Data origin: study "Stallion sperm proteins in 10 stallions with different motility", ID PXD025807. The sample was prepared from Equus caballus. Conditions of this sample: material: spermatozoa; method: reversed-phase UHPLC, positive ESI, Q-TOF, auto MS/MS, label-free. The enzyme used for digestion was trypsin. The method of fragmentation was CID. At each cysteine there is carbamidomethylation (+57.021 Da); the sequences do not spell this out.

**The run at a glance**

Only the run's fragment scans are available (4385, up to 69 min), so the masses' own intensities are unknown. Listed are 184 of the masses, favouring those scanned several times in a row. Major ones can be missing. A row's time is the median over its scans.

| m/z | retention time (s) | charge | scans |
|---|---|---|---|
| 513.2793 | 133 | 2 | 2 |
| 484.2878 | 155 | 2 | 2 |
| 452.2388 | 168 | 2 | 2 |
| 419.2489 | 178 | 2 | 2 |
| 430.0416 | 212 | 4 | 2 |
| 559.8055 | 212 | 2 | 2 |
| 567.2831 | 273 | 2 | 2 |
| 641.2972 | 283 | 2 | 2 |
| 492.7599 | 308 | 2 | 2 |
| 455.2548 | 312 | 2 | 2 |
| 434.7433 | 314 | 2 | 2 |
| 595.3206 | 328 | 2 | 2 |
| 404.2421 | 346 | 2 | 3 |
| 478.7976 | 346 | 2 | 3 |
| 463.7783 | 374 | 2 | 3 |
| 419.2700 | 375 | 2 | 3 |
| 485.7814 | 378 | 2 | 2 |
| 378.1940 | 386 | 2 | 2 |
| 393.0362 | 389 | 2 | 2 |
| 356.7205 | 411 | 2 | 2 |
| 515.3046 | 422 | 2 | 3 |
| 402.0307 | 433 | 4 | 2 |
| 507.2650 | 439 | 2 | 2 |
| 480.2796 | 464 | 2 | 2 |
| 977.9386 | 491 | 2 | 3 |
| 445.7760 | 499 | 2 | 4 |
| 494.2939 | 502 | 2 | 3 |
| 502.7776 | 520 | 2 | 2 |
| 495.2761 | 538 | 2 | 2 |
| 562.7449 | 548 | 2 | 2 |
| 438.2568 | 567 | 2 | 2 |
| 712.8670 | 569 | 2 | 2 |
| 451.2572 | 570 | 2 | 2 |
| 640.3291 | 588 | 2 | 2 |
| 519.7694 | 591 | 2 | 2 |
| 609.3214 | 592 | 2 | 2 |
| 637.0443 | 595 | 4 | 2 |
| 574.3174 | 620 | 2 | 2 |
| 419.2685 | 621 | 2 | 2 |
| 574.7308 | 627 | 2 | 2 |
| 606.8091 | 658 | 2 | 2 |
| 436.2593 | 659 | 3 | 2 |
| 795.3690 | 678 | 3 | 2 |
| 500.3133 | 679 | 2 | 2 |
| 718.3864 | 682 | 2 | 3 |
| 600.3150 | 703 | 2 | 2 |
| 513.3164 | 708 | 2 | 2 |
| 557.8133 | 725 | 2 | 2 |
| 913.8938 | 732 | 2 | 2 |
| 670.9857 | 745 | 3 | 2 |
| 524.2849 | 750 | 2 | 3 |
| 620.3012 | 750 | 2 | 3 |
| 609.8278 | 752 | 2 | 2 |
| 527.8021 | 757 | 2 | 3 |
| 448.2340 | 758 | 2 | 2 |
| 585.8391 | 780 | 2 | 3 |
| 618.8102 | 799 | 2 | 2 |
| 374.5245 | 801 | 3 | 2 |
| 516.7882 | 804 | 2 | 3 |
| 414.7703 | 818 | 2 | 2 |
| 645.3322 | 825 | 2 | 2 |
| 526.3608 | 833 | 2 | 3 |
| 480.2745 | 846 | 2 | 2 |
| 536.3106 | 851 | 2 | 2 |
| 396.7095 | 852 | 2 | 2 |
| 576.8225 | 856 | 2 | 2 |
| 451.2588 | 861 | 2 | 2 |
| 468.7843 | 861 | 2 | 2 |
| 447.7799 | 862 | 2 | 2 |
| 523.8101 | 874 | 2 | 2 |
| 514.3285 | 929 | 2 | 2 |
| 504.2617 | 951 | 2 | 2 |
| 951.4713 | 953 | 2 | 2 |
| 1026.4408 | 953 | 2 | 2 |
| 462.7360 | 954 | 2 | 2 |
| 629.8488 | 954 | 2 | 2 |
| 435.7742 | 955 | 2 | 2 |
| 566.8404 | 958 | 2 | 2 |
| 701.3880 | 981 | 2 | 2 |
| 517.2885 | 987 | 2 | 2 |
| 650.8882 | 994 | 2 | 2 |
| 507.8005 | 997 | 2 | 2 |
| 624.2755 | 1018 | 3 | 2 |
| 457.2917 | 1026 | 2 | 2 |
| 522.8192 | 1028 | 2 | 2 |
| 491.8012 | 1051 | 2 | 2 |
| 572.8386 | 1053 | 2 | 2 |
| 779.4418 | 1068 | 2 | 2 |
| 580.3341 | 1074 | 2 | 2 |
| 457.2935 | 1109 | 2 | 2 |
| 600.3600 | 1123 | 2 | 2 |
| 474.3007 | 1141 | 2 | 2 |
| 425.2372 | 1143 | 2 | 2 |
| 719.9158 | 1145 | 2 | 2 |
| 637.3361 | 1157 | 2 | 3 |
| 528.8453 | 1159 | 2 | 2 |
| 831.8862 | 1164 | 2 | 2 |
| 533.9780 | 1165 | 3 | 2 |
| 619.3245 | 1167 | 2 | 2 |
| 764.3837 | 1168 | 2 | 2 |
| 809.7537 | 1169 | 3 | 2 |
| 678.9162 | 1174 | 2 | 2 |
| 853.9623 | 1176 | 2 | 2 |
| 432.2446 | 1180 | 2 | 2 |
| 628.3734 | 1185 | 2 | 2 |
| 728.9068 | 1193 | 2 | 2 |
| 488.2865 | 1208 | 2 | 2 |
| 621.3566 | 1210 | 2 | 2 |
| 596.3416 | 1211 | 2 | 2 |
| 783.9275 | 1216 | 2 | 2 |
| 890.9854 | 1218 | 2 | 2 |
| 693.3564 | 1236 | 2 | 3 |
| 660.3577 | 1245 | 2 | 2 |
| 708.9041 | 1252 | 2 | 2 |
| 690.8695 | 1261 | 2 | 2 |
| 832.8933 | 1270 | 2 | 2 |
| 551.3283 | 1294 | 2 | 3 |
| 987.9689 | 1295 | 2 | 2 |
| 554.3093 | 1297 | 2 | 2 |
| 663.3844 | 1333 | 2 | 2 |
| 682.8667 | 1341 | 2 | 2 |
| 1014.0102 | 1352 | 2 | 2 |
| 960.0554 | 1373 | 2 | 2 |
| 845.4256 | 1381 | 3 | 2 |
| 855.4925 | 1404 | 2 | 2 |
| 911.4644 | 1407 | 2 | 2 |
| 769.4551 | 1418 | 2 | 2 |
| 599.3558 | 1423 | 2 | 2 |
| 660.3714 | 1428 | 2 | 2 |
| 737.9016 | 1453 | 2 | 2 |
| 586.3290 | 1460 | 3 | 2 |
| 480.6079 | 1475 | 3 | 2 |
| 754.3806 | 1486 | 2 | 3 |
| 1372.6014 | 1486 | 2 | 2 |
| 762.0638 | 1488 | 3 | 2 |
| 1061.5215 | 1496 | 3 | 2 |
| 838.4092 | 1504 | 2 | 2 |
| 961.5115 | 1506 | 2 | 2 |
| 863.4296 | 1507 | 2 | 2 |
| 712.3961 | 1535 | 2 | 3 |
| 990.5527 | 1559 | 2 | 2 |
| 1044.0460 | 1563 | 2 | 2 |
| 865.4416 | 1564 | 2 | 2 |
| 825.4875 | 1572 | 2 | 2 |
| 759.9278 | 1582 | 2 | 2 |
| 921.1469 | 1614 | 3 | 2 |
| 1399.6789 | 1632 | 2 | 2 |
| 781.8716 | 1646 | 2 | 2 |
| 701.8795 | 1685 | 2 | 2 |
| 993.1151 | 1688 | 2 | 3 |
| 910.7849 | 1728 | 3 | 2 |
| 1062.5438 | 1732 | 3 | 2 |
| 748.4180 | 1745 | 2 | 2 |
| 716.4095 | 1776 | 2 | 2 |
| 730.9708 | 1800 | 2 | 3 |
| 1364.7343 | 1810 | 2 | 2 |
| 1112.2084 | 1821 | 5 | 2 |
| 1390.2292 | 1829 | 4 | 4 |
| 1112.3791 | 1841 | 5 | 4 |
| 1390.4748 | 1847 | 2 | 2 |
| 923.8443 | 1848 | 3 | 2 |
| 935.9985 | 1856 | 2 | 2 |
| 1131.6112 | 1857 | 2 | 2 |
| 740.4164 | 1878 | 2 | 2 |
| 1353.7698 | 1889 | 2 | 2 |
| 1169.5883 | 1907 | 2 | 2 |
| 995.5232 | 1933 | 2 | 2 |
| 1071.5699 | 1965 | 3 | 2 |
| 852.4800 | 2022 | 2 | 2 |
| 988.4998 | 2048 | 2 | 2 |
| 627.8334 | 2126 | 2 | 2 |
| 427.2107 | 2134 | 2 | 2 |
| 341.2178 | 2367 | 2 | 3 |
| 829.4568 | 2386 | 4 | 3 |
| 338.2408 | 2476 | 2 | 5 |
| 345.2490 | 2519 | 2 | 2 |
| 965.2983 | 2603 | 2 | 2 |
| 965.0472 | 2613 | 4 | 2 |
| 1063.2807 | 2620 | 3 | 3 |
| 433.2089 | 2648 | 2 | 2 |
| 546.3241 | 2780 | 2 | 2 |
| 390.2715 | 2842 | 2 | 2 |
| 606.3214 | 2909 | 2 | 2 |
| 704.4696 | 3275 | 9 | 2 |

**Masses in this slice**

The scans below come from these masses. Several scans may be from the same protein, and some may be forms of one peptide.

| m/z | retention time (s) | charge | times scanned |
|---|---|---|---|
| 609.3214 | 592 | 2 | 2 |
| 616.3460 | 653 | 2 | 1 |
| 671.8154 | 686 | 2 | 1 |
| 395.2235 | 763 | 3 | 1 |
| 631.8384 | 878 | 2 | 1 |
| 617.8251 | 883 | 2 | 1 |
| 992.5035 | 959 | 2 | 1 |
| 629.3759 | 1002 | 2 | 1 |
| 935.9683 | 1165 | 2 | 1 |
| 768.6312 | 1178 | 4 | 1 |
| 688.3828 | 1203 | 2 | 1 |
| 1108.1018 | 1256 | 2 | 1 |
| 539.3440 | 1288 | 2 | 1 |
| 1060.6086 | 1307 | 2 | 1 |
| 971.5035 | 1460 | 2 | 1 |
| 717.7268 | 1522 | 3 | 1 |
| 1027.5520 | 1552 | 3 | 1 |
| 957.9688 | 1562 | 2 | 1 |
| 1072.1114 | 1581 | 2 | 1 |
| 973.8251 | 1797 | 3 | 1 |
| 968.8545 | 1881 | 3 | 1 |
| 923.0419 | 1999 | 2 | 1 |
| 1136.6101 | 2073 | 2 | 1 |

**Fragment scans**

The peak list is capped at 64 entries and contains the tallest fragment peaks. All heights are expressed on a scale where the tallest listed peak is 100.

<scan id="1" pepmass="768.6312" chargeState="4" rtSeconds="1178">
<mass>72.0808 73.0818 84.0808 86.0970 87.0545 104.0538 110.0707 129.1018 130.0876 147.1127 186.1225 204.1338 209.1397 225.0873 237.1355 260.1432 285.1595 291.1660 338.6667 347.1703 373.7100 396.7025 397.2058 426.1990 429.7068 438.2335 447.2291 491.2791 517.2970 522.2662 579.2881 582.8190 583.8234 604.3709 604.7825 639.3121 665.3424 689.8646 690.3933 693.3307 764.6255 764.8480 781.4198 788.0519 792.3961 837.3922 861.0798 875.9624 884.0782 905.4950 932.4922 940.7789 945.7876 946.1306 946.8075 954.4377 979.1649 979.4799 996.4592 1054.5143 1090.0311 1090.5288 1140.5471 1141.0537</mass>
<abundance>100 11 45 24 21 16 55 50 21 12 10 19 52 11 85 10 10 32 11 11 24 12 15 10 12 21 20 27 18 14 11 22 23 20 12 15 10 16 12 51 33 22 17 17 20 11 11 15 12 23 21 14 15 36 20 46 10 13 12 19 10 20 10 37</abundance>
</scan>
Peak identities:
147.11,y1 +K
204.13,y2 +G
291.17,y3 +S
491.28,y5 +SL
604.37,y6 +I
905.50,y9 +DSV
517.30,y10²⁺ +K
582.82,y11²⁺ +M
689.86,y13²⁺ +VD
1054.51,y20²⁺
1090.03,y21²⁺ +A
1140.55,y22²⁺ +T
945.79,y28³⁺
237.14,b2 +HV
522.27,b5 +GDL
579.29,b6 +G
693.33,b7 +N
347.17,b7²⁺
792.40,b8 +V
396.70,b8²⁺
447.23,b9²⁺ +T
604.78,b12²⁺ +ADE
954.44,b19²⁺
861.08,b25³⁺
129.10,y1-H2O
130.09,y1-NH3
186.12,y2-H2O
209.14,a2
260.14,int MK
72.08,imm V
84.08,imm K-NH3
86.10,imm L/I
87.05,imm N
104.05,imm M
110.07,imm H
946.13,y28³⁺+i
1090.53,y21²⁺+i
Possible sequences:
1) HVGDLGNVTADENGKADVDMKDSVISLSGK (near certain)
Protein: Superoxide dismutase [Cu-Zn] (SOD1, P00443)

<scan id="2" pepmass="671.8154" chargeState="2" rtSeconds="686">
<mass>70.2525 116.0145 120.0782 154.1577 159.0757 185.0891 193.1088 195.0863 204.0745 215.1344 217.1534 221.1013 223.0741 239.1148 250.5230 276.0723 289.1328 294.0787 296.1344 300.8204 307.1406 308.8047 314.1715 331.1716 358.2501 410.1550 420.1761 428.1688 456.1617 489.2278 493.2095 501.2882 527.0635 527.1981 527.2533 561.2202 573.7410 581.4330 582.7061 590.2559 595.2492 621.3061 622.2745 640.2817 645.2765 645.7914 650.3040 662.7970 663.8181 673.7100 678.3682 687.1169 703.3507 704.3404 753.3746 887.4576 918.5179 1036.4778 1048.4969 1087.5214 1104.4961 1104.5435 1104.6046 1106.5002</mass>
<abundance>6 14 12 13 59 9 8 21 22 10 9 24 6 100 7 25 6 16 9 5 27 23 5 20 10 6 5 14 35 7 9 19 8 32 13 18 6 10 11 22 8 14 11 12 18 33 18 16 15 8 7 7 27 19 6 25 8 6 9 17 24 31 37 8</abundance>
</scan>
Peak identities:
307.14,y2 +CK
590.26,y5 +PAD
887.46,y8 +AIL
239.11,b2 +TH
296.13,b3 +G
456.16,b4 +C
527.20,b5 +A
640.28,b6 +I
1036.48,b10
289.13,y2-H2O
221.10,b2-H2O
622.27,b6-H2O
428.17,a4
Possible sequences:
1) THGCAILPADCK (near certain)
Protein: Beta-defensin 33 (A0A9L0SY53)

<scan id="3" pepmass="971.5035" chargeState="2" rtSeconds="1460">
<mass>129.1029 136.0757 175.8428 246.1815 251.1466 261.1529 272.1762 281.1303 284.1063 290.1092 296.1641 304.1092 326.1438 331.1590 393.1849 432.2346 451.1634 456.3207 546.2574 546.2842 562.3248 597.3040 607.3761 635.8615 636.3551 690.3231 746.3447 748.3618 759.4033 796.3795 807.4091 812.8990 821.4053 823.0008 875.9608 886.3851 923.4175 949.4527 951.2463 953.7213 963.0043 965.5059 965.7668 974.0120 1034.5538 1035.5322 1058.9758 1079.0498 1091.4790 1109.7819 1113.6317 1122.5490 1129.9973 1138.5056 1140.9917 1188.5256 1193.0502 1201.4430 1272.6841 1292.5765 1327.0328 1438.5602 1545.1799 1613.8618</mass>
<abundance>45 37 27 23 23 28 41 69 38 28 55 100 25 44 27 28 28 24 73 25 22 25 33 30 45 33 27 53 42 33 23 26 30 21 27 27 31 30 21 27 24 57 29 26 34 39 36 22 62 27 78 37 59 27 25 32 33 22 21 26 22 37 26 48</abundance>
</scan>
Peak identities:
546.26,y5
331.16,b3 +SKD
963.00,precursor-NH3²⁺
136.08,imm Y
Possible sequences:
1) SKDLSYTIFVLEDANAR (toss-up)
Protein: LRRC37A/B like protein 1 C-terminal domain-containing protein (LOC100063851, A0A9L0T5T2), if the peptide is right

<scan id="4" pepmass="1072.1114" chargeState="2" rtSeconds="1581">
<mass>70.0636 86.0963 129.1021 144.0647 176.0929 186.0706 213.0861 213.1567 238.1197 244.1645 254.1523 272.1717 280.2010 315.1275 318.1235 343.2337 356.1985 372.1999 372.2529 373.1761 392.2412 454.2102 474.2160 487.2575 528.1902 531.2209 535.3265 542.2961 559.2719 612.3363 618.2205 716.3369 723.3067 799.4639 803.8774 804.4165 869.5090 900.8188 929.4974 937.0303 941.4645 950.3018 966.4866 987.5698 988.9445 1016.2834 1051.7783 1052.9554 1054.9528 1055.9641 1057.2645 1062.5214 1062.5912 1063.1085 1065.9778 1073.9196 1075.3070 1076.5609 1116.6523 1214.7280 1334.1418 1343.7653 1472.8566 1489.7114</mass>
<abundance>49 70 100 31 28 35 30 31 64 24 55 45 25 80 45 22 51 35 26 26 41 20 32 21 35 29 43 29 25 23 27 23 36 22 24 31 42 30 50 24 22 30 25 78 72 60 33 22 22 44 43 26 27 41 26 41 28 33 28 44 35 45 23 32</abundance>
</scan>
Peak identities:
272.17,y2 +PR
987.57,y9
1214.73,y11 +VK
1343.77,y12 +E
929.50,b9
254.15,b3-H2O
244.16,a3
1063.11,precursor-H2O²⁺
70.06,imm P
86.10,imm L/I
Possible sequences:
1) GTLVSTLQEVKPTTFLGVPR (toss-up)
Protein: long-chain-fatty-acid--CoA ligase (ACSBG2, A0A3Q2H0M2), if the peptide is right

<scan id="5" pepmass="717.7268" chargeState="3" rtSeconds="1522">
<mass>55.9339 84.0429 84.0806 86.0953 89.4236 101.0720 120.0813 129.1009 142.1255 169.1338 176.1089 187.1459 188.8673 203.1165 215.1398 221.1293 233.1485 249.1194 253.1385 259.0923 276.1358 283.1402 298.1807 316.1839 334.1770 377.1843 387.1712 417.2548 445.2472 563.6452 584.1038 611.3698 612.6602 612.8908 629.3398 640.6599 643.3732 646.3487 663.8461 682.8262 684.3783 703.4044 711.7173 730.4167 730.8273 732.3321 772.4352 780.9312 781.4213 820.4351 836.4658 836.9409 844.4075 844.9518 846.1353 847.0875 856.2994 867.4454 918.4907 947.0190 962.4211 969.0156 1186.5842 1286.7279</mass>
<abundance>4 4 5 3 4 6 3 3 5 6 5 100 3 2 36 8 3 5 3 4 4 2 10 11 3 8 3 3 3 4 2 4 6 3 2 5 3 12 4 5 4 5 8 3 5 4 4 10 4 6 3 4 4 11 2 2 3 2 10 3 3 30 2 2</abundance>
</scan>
Peak identities:
730.42,y6
643.37,y11²⁺
780.93,y13²⁺ +QF
844.95,y14²⁺ +Q
918.49,y15²⁺ +F
612.66,y15³⁺
969.02,y16²⁺ +T
646.35,y16³⁺
215.14,b2 +TI
316.18,b3 +T
298.18,b3-H2O
445.25,b4-H2O
187.15,a2
711.72,precursor-H2O³⁺
276.14,int FQ
377.18,int TFQ
84.04,imm E-H2O
84.08,imm K-NH3
86.10,imm L/I
101.07,imm Q
120.08,imm F
Possible sequences:
1) TITFQQFQEAVKELGQKR (very likely)
Protein: Tubulin polymerization promoting protein family member 2 (TPPP2, A0A9L0TT02)

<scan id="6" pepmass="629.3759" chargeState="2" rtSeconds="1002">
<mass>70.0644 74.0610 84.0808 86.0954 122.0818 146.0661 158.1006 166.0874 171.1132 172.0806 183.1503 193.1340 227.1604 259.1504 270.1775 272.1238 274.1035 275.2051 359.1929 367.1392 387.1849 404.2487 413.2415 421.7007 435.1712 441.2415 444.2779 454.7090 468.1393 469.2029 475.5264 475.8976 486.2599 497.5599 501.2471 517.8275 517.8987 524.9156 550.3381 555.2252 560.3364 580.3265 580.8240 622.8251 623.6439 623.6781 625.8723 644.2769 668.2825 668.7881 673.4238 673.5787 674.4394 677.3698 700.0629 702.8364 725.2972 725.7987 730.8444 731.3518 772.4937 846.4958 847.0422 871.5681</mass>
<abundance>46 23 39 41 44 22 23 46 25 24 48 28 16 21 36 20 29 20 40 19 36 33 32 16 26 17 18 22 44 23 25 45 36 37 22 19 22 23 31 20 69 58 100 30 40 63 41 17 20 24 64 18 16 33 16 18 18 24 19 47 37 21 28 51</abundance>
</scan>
Peak identities:
275.21,y2 +KK
404.25,y3 +E
560.34,y5 +GV
673.42,y6 +L
772.49,y7 +V
871.57,y8 +V
550.34,y10²⁺ +DI
274.10,b3 +GTD
387.18,b4 +I
486.26,b5 +V
359.19,a4
74.06,imm T
84.08,imm K-NH3
86.10,imm L/I
Possible sequences:
1) GTDIVVLGVEKK (near certain)
Protein: Proteasome subunit alpha type (PSMA8, A0A9L0SVS6)

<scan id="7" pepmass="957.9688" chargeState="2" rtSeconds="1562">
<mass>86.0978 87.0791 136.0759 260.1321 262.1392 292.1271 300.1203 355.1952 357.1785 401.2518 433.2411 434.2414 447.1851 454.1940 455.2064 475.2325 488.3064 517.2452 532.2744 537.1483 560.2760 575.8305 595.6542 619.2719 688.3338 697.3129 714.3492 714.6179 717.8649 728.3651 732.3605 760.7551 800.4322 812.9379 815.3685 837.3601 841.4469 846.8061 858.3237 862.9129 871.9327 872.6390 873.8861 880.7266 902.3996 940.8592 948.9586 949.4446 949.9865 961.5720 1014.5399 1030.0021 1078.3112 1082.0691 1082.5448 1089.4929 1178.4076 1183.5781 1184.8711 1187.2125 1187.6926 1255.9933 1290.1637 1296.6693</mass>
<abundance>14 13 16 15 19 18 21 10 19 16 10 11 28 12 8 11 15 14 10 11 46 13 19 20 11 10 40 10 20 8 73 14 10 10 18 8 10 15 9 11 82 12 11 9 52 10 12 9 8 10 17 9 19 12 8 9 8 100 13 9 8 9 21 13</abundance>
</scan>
Peak identities:
815.37,y7
902.40,y8 +S
1183.58,y11 +PAI
1296.67,y12 +L
871.93,y16²⁺
357.18,b4
619.27,b6 +DF
732.36,b7 +L
862.91,y16-H2O²⁺
454.19,b5-H2O
714.35,b7-H2O
1082.54,b11-H2O
948.96,precursor-H2O²⁺
949.44,precursor-NH3²⁺
300.12,int PSD
447.19,int PSDF
560.28,int PSDFL
86.10,imm L/I
136.08,imm Y
Possible sequences:
1) ATPSDFLPAISTMASSYR (very likely)
Protein: Tektin (TEKT3, F6SM34)

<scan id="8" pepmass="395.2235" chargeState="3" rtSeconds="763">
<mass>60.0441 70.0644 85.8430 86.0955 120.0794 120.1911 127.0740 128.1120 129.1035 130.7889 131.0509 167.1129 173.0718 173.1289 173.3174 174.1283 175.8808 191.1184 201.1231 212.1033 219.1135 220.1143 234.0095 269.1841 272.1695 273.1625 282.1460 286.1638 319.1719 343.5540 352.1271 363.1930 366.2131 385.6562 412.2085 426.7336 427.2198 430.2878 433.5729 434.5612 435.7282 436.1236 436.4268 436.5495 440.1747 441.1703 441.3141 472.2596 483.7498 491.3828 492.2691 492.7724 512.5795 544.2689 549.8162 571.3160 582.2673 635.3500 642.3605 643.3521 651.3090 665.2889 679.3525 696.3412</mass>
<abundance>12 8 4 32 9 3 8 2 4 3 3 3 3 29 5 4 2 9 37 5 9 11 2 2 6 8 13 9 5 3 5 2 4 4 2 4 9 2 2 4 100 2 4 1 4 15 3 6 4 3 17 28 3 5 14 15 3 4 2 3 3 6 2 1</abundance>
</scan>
Peak identities:
430.29,y3 +VRR
273.16,y4²⁺ +D
435.73,y7²⁺ +PNN
492.27,y8²⁺ +I
366.21,y9³⁺ +L
201.12,b2 +SL
426.73,y7-H2O²⁺
427.22,y7-NH3²⁺
483.75,y8-NH3²⁺
60.04,a1
173.13,a2
212.10,int PN
441.17,int PNND
696.34,int PNNDVR
70.06,imm P
86.10,imm L/I
Possible sequences:
1) SLIPNNDVRR (likely)
Protein: LRRC37A/B like protein 1 C-terminal domain-containing protein (LOC100063851, A0A9L0T5T2), if the peptide is right

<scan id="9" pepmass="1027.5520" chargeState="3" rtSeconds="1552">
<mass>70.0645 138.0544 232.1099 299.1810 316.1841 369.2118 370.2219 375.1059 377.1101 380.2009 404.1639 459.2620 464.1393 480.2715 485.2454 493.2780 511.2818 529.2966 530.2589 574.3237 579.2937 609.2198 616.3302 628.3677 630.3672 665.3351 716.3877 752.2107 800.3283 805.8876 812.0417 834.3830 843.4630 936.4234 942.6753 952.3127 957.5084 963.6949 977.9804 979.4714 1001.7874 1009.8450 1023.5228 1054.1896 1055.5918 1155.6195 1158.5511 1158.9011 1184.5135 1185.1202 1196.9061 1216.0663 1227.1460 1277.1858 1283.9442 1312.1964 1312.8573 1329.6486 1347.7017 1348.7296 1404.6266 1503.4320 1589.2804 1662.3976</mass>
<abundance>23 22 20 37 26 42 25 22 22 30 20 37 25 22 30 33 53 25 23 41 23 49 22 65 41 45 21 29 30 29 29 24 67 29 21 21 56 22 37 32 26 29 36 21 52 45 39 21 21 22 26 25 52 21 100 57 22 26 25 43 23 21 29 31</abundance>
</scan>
Peak identities:
1329.65,y12
665.34,y12²⁺
1227.15,y23²⁺
1312.20,y25²⁺ +AV
1347.70,y26²⁺ +A
316.18,b3 +TLT
529.30,b6 +AAA
628.37,b7 +V
843.46,b10 +SGA
369.21,b4-H2O
511.28,b6-H2O
70.06,imm P
Possible sequences:
1) TLTAAAVSGAQPILSKLEPQIASASEYAHR (toss-up)
Protein: Perilipin 3 (PLIN3, A0A9L0SRM1), if the peptide is right

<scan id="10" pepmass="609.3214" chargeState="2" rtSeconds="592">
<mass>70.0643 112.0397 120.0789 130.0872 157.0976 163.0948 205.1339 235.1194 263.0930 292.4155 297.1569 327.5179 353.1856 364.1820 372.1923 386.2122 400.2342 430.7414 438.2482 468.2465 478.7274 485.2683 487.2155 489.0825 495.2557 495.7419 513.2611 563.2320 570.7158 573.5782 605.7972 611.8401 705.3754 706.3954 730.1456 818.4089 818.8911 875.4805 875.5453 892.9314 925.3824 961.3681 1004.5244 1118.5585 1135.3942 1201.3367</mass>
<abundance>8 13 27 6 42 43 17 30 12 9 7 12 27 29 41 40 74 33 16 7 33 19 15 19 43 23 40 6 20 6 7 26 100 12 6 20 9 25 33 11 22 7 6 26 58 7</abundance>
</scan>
Peak identities:
400.23,y3 +PQR
705.38,y6 +PHA
875.48,y8 +GI
438.25,y8²⁺
1004.52,y9 +E
1118.56,y11 +GG
157.10,b2 +VG
513.26,b6
818.41,b9 +PHA
495.26,b6-H2O
485.27,a6
297.16,int APQ
70.06,imm P
Possible sequences:
1) VGGEGIPHAPQR (near certain)
Protein: Golgi associated RAB2B interactor family member 3 (GARIN3, A0A9L0SY79)

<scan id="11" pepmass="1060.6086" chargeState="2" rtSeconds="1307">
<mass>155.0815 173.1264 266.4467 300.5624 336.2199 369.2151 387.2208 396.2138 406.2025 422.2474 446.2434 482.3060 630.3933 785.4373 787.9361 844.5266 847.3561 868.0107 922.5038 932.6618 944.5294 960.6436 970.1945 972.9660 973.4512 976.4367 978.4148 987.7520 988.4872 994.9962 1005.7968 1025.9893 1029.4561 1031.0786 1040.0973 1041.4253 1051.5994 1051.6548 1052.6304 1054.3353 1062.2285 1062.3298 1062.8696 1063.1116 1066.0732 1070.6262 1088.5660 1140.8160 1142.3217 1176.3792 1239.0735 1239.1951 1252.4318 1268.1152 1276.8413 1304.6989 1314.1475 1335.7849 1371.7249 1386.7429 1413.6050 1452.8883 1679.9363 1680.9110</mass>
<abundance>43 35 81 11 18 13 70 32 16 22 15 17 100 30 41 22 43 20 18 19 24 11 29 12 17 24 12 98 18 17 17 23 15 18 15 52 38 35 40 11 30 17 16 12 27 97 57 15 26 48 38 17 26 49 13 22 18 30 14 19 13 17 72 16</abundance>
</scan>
Peak identities:
630.39,y5
844.53,y7 +TI
1070.63,y9 +PE
1335.78,y11 +HK
387.22,b4
785.44,b8
922.50,b9 +H
1052.63,y9-H2O
944.53,y17-H2O²⁺
369.22,b4-H2O
482.31,b5-H2O
1051.60,precursor-H2O²⁺
Possible sequences:
1) TLTALGLDHKPETIQLITR (very likely)
Protein: Cilia and flagella associated protein 45 (CFAP45, F7C446)

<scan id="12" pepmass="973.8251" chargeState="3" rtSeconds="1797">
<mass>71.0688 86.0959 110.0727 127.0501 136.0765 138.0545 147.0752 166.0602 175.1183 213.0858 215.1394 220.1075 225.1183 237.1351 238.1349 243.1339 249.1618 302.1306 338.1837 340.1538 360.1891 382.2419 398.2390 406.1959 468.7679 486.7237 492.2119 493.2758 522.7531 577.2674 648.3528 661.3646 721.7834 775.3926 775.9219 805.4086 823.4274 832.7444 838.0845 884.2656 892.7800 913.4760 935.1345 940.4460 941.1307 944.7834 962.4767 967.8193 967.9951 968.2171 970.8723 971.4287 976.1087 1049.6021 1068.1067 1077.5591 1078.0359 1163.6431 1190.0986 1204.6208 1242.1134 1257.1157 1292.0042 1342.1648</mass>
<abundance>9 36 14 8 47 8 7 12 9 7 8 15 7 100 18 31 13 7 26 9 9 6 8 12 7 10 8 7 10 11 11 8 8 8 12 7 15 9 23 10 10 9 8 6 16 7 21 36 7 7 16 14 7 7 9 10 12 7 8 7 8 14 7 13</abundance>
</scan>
Peak identities:
175.12,y1 +R
823.43,y6
468.77,y7²⁺ +L
1049.60,y8 +I
1163.64,y9 +N
775.39,y12²⁺ +AEW
1242.11,y20²⁺
1342.16,y22²⁺ +TV
237.14,b2 +VH
338.18,b3 +T
486.72,b8²⁺
805.41,y6-H2O
967.82,precursor-H2O³⁺
215.14,int LE-CO
243.13,int LE
86.10,imm L/I
110.07,imm H
136.08,imm Y
Possible sequences:
1) VHTVEDYQAIVDAEWNILYDKLER (very likely)
Protein: T-complex protein 1 subunit eta (CCT7, A0A9L0R3C5)

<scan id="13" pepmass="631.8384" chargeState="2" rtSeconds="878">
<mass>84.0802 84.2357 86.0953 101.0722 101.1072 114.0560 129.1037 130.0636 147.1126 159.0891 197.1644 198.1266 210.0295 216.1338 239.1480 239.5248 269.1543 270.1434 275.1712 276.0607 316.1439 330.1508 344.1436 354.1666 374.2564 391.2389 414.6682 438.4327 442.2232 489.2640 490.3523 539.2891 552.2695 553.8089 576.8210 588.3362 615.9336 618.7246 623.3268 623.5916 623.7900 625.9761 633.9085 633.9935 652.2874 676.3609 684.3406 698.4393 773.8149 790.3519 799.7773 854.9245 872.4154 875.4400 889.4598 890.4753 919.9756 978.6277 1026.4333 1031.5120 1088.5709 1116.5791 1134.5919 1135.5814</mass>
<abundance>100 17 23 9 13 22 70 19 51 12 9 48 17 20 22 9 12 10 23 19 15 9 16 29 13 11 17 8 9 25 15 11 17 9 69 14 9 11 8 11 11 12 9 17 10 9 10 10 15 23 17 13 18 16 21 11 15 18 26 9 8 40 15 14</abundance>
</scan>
Peak identities:
147.11,y1 +K
275.17,y2 +Q
489.26,y4 +DV
1134.59,y10
216.13,b2 +KS
588.34,b6
1116.58,b10
129.10,y1-H2O
198.13,b2-H2O
270.14,b3-NH3
872.42,b8-NH3
101.11,a1
1088.57,a10
623.33,precursor-NH3²⁺
84.08,imm K-NH3
86.10,imm L/I
101.07,imm Q
159.09,imm W
Possible sequences:
1) KSASTLWDVQK (near certain)
Protein: L-lactate dehydrogenase (LDHC, A0A5F5PIH4)

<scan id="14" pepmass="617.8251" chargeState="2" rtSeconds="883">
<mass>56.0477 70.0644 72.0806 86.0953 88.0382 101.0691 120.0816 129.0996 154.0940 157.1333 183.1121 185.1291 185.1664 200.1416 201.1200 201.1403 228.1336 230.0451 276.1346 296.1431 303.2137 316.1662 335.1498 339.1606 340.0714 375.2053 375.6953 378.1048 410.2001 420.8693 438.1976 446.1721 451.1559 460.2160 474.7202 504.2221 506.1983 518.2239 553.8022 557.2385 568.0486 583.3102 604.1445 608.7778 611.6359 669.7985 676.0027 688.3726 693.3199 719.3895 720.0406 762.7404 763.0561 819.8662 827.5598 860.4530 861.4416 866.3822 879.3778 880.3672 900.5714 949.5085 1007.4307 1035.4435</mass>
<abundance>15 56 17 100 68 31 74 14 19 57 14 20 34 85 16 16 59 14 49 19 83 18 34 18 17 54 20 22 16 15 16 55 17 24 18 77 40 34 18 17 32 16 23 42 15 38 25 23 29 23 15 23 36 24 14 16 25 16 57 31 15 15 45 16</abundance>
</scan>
Peak identities:
303.21,y2 +KR
860.45,y7
553.80,y9²⁺ +FV
276.13,b3 +AGF
375.21,b4 +V
688.37,b7 +IEA
101.07,a2
72.08,imm V
86.10,imm L/I
120.08,imm F
Possible sequences:
1) AGFVIEAEDKR (very likely)
Protein: Thioredoxin domain-containing protein 3 (NME8, F7A1E6)

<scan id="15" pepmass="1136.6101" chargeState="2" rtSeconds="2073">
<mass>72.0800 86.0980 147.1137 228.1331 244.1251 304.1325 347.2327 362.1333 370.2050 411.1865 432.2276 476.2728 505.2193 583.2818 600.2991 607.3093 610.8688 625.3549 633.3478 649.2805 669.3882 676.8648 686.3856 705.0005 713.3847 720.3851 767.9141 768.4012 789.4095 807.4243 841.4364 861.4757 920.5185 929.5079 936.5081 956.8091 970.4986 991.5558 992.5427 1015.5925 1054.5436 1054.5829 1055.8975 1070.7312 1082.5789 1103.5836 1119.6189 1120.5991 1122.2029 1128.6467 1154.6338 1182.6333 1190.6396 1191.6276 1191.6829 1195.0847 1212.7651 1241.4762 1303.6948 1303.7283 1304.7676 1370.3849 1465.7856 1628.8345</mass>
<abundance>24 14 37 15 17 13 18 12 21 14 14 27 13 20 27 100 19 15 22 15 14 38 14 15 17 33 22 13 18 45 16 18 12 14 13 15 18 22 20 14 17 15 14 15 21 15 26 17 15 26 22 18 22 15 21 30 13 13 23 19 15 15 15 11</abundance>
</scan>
Peak identities:
147.11,y1 +K
347.23,y3 +TV
476.27,y4 +E
607.31,y5 +M
720.39,y6 +L
807.42,y7 +S
920.52,y8 +L
991.56,y9 +A
1119.62,y10 +Q
1190.64,y11 +A
1303.73,y12 +L
370.21,b4
600.30,b6 +ET
713.38,b7 +L
841.44,b8 +Q
1082.58,b10 +QL
1465.79,b14
789.41,y7-H2O
583.28,b6-NH3
1054.58,a10
72.08,imm V
86.10,imm L/I
Possible sequences:
1) LGAQETLQQLAQALSLMETVK (near certain)
Protein: Perilipin 3 (PLIN3, A0A9L0SRM1)

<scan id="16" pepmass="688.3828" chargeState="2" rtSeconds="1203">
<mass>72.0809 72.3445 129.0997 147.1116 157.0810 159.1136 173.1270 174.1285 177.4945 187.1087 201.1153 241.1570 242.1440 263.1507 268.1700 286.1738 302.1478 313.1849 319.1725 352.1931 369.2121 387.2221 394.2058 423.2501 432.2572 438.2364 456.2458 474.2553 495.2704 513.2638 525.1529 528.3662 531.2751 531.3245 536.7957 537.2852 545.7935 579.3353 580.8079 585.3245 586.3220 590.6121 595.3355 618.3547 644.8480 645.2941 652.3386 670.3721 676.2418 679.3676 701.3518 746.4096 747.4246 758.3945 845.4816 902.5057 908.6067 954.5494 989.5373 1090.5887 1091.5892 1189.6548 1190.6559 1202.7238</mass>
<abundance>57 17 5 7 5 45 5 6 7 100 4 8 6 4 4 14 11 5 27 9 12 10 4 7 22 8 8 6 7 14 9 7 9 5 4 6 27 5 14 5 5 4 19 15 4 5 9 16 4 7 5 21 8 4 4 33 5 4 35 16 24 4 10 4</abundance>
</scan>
Peak identities:
319.17,y3 +GSR
432.26,y4 +L
531.32,y5 +V
618.35,y6 +S
746.41,y7 +Q
845.48,y8 +V
423.25,y8²⁺
902.51,y9 +G
989.54,y10 +S
495.27,y10²⁺
1090.59,y11 +T
545.79,y11²⁺
1189.65,y12 +V
595.34,y12²⁺
187.11,b2 +SV
286.17,b3 +V
387.22,b4 +T
474.26,b5 +S
531.28,b6 +G
758.39,b8 +VQ
302.15,y3-NH3
536.80,y11-H2O²⁺
537.29,y11-NH3²⁺
586.32,y12-H2O²⁺
268.17,b3-H2O
369.21,b4-H2O
456.25,b5-H2O
513.26,b6-H2O
159.11,a2
679.37,precursor-H2O²⁺
72.08,imm V
Possible sequences:
1) SVVTSGVQSVLGSR (near certain)
Protein: Perilipin 3 (PLIN3, A0A9L0SRM1)

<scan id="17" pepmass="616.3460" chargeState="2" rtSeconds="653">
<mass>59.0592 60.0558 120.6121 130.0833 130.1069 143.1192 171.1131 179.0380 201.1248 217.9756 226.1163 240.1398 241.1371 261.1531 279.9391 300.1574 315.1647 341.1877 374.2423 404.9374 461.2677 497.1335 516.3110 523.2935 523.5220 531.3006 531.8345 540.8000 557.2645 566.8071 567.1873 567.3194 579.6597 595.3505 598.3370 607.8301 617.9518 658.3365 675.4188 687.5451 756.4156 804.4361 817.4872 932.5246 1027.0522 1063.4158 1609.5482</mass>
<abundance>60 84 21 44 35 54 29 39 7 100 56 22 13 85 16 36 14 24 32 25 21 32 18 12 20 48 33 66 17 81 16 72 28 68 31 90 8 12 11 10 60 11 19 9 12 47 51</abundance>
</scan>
Peak identities:
261.15,y2 +NK
374.24,y3 +L
461.27,y4 +S
804.44,y7 +ETL
932.52,y8 +K
531.30,y9²⁺ +E
566.81,y10²⁺ +A
171.11,b2 +VA
300.16,b3 +E
658.34,b6 +KET
130.08,y1-NH3
143.12,a2
607.83,precursor-NH3²⁺
315.16,int SLN
Possible sequences:
1) VAEKETLSLNK (near certain)
Protein: Parkin coregulated (PACRG, A0A3Q2HYS0)

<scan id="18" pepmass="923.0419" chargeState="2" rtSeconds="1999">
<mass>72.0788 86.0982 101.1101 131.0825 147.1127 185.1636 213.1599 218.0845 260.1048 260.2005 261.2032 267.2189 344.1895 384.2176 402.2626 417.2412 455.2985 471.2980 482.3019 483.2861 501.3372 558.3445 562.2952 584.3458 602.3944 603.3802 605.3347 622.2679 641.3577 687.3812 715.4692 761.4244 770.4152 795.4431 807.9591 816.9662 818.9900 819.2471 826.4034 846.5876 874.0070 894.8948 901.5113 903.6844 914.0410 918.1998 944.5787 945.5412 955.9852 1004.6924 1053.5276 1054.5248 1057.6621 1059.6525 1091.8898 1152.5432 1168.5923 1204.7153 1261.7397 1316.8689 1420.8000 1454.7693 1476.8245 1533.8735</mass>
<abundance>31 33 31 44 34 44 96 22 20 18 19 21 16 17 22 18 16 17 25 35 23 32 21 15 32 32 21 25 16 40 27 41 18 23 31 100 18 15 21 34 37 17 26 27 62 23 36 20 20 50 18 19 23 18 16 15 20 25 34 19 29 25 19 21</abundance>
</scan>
Peak identities: -
Possible sequences: unknown

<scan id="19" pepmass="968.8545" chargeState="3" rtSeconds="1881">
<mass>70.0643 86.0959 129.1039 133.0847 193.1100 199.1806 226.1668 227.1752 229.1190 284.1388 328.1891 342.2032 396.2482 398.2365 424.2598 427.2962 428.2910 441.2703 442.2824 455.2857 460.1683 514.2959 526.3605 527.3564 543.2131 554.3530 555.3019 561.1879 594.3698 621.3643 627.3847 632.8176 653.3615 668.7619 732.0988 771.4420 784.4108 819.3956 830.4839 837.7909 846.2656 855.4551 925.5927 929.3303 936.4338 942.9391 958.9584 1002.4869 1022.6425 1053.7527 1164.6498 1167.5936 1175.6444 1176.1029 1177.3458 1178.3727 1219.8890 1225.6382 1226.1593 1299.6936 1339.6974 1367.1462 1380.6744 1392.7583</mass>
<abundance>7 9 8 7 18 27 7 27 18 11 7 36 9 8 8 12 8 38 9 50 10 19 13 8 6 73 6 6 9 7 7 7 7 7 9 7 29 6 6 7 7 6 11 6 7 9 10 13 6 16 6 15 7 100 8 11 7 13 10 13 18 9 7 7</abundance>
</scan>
Peak identities:
514.30,y4
627.38,y5 +L
1176.10,y21²⁺
1225.64,y22²⁺ +V
1339.70,y24²⁺ +DL
227.18,b2 +II
342.20,b3 +D
455.29,b4 +L
554.35,b5 +V
1167.59,y21-NH3²⁺
199.18,a2
526.36,a5
229.12,int ID
284.14,int PW
328.19,int DLV
441.27,int IDLV
70.06,imm P
86.10,imm L/I
Possible sequences:
1) IIDLVPWEDGSTHVYASPAILLPIER (toss-up)
Protein: Sperm microtubule inner protein 8 (SPMIP8, A0A3Q2LQI1), if the peptide is right

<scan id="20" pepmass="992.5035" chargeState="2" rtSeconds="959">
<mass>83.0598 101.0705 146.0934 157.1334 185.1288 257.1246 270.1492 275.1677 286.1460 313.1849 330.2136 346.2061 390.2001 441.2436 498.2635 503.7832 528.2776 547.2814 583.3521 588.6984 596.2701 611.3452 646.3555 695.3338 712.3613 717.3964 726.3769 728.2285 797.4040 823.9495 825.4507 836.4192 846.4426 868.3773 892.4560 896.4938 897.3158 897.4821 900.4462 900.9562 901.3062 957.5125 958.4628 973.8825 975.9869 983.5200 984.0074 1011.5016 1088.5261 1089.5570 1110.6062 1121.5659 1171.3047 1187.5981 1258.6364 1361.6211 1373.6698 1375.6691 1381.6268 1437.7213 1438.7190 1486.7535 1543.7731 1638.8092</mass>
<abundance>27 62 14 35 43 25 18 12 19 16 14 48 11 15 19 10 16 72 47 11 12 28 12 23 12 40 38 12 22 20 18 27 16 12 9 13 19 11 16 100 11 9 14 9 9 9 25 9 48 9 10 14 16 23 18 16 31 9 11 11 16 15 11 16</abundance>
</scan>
Peak identities:
275.17,y2 +QK
346.21,y3 +A
547.28,y5 +SN
646.36,y6 +V
717.40,y7 +A
846.44,y8 +E
1088.53,y10 +NQ
1187.60,y11 +V
1258.64,y12 +A
1373.67,y13 +D
1486.75,y14 +I
1543.77,y15 +G
836.42,y16²⁺ +Q
900.45,y17²⁺ +Q
185.13,b2 +AI
313.18,b3 +Q
441.24,b4 +Q
498.26,b5 +G
611.35,b6 +I
726.38,b7 +D
797.40,b8 +A
896.49,b9 +V
1437.72,b14
1638.81,b16 +SN
1121.57,b11-NH3
157.13,a2
583.35,a6
983.52,precursor-H2O²⁺
984.01,precursor-NH3²⁺
257.12,int QQ
101.07,imm Q
1438.72,b14+i
Possible sequences:
1) AIQQGIDAVNQEAVSNAQK (near certain)
Protein: long-chain-fatty-acid--CoA ligase (ACSBG2, A0A3Q2H0M2)

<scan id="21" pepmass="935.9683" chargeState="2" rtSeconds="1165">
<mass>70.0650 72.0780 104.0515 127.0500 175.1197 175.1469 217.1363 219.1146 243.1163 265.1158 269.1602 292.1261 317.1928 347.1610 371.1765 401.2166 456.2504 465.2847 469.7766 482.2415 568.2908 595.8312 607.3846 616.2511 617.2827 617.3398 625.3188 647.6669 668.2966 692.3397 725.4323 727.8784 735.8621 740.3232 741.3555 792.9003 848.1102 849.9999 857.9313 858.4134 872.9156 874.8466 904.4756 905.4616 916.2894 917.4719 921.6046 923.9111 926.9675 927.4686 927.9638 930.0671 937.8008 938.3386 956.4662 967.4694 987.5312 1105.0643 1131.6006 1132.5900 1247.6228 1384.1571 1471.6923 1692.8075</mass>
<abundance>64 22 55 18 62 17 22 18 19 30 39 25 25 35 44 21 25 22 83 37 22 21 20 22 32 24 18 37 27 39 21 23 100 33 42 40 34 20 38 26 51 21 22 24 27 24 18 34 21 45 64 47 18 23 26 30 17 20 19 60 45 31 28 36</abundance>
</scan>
Peak identities:
175.12,y1 +R
317.19,y3 +AA
617.34,y7
904.48,y9 +TW
1131.60,y11 +NI
692.34,y13²⁺ +HD
735.86,y14²⁺ +S
857.93,y16²⁺ +ML
401.22,b4
625.32,b6 +SH
967.47,b9 +DNI
926.97,precursor-H2O²⁺
927.47,precursor-NH3²⁺
72.08,imm V
104.05,imm M
927.96,precursor-NH3²⁺+i
Possible sequences:
1) GVMLSHDNITWTAGAAAR (near certain)
Protein: long-chain-fatty-acid--CoA ligase (ACSBG2, A0A3Q2H0M2)

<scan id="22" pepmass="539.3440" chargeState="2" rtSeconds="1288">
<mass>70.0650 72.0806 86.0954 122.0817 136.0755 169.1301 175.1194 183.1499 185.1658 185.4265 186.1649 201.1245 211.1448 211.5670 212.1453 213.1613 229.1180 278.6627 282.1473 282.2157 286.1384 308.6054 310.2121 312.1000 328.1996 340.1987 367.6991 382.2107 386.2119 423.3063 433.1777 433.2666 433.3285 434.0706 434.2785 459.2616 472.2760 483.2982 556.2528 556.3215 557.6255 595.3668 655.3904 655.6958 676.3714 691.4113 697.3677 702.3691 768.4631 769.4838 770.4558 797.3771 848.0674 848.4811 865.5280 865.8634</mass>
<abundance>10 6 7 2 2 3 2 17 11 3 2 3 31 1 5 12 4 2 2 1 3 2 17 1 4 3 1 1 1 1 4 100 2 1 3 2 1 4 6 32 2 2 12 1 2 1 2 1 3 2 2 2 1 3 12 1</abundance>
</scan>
Peak identities:
175.12,y1 +R
459.26,y4 +GIN
556.32,y5 +P
278.66,y5²⁺
655.39,y6 +V
328.20,y6²⁺
768.46,y7 +I
865.53,y8 +P
433.27,y8²⁺
213.16,b2 +LV
310.21,b3 +P
185.17,a2
282.22,a3
183.15,int PI-CO
211.14,int PI
382.21,int PGIN
70.07,imm P
72.08,imm V
86.10,imm L/I
Possible sequences:
1) LVPIVPGINR (near certain)
Protein: Sperm microtubule inner protein 8 (SPMIP8, A0A3Q2LQI1)

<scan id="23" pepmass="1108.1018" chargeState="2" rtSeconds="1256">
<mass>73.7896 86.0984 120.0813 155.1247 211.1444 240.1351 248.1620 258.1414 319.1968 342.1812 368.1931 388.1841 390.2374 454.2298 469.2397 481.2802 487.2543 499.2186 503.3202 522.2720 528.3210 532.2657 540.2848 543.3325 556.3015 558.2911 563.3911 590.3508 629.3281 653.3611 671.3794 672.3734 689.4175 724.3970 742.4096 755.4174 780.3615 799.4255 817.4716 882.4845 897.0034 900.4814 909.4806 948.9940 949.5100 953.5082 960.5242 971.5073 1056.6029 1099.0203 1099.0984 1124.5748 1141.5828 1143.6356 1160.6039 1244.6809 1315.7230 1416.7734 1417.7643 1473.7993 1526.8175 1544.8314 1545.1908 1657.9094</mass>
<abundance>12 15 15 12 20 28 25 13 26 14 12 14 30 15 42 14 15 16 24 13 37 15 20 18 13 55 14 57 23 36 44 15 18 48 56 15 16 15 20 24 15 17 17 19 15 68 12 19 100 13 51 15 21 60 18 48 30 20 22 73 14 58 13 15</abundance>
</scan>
Peak identities:
248.16,y2 +TK
319.20,y3 +A
390.24,y4 +A
503.32,y5 +L
590.35,y6 +S
689.42,y7 +V
817.47,y9 +GA
1056.60,y12 +PAA
1143.64,y13 +S
1244.68,y14 +T
1315.72,y15 +A
1416.77,y16 +T
1473.80,y17 +G
1544.83,y18 +A
1657.91,y19 +I
388.18,b5
487.25,b6 +V
558.29,b7 +A
671.38,b8 +I
742.41,b9 +A
799.43,b10 +G
900.48,b11 +T
971.51,b12 +A
1526.82,y18-H2O
949.51,y22-NH3²⁺
469.24,b6-H2O
540.28,b7-H2O
653.36,b8-H2O
724.40,b9-H2O
882.48,b11-H2O
953.51,b12-H2O
1141.58,b14-H2O
1099.10,precursor-H2O²⁺
240.14,int PAA
368.19,int PAAGA
86.10,imm L/I
Possible sequences:
1) GAATSVAIAGTATSPAAGAVSLAATK (near certain)
Protein: Golgi associated RAB2B interactor family member 3 (GARIN3, A0A9L0SY79)

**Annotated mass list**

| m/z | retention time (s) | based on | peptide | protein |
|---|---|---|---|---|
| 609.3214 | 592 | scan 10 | VGGEGIPHAPQR | GARIN3 |
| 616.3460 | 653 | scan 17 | VAEKETLSLNK | PACRG |
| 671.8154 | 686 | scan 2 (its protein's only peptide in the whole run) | THGCAILPADCK | Beta-defensin 33 (A0A9L0SY53) (rests on one peptide) |
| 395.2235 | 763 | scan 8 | SLIPNNDVRR (uncertain) | LRRC37A/B like protein 1 C-terminal domain-containing protein (A0A9L0T5T2), if the peptide is right |
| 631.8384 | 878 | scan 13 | KSASTLWDVQK | LDHC |
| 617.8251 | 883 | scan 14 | AGFVIEAEDKR | NME8 |
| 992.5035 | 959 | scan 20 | AIQQGIDAVNQEAVSNAQK | ACSBG2 |
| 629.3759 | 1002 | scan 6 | GTDIVVLGVEKK | PSMA8 |
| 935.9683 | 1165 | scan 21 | GVMLSHDNITWTAGAAAR | ACSBG2 |
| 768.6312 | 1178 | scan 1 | HVGDLGNVTADENGKADVDMKDSVISLSGK | SOD1 |
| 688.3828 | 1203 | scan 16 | SVVTSGVQSVLGSR | PLIN3 |
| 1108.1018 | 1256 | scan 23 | GAATSVAIAGTATSPAAGAVSLAATK | GARIN3 |
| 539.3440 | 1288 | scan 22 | LVPIVPGINR | SPMIP8 |
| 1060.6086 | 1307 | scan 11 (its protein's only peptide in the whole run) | TLTALGLDHKPETIQLITR | CFAP45 (rests on one peptide) |
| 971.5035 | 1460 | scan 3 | SKDLSYTIFVLEDANAR (uncertain) | LRRC37A/B like protein 1 C-terminal domain-containing protein (A0A9L0T5T2), if the peptide is right |
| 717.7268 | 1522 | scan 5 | TITFQQFQEAVKELGQKR | TPPP2 |
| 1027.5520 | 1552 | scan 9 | TLTAAAVSGAQPILSKLEPQIASASEYAHR (uncertain) | PLIN3, if the peptide is right |
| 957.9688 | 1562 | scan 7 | ATPSDFLPAISTMASSYR | TEKT3 |
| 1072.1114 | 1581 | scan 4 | GTLVSTLQEVKPTTFLGVPR (uncertain) | ACSBG2, if the peptide is right |
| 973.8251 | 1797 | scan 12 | VHTVEDYQAIVDAEWNILYDKLER | CCT7 |
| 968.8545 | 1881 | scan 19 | IIDLVPWEDGSTHVYASPAILLPIER (uncertain) | SPMIP8, if the peptide is right |
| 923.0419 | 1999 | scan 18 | unknown | - |
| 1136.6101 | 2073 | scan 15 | LGAQETLQQLAQALSLMETVK | PLIN3 |

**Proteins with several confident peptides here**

- Scans 10 and 23: 2 peptides of Golgi associated RAB2B interactor family member 3 (GARIN3, A0A9L0SY79). These scans cover residues 287-298 and 314-339 of its 641 residues.
- Scans 15 and 16: 2 peptides of Perilipin 3 (PLIN3, A0A9L0SRM1). These scans cover residues 273-286 and 369-389 of its 540 residues. Scan 9 may belong here too.
- Scans 20 and 21: 2 peptides of long-chain-fatty-acid--CoA ligase (ACSBG2, A0A3Q2H0M2). These scans cover residues 224-241 and 594-612 of its 654 residues. Scan 4 may belong here too.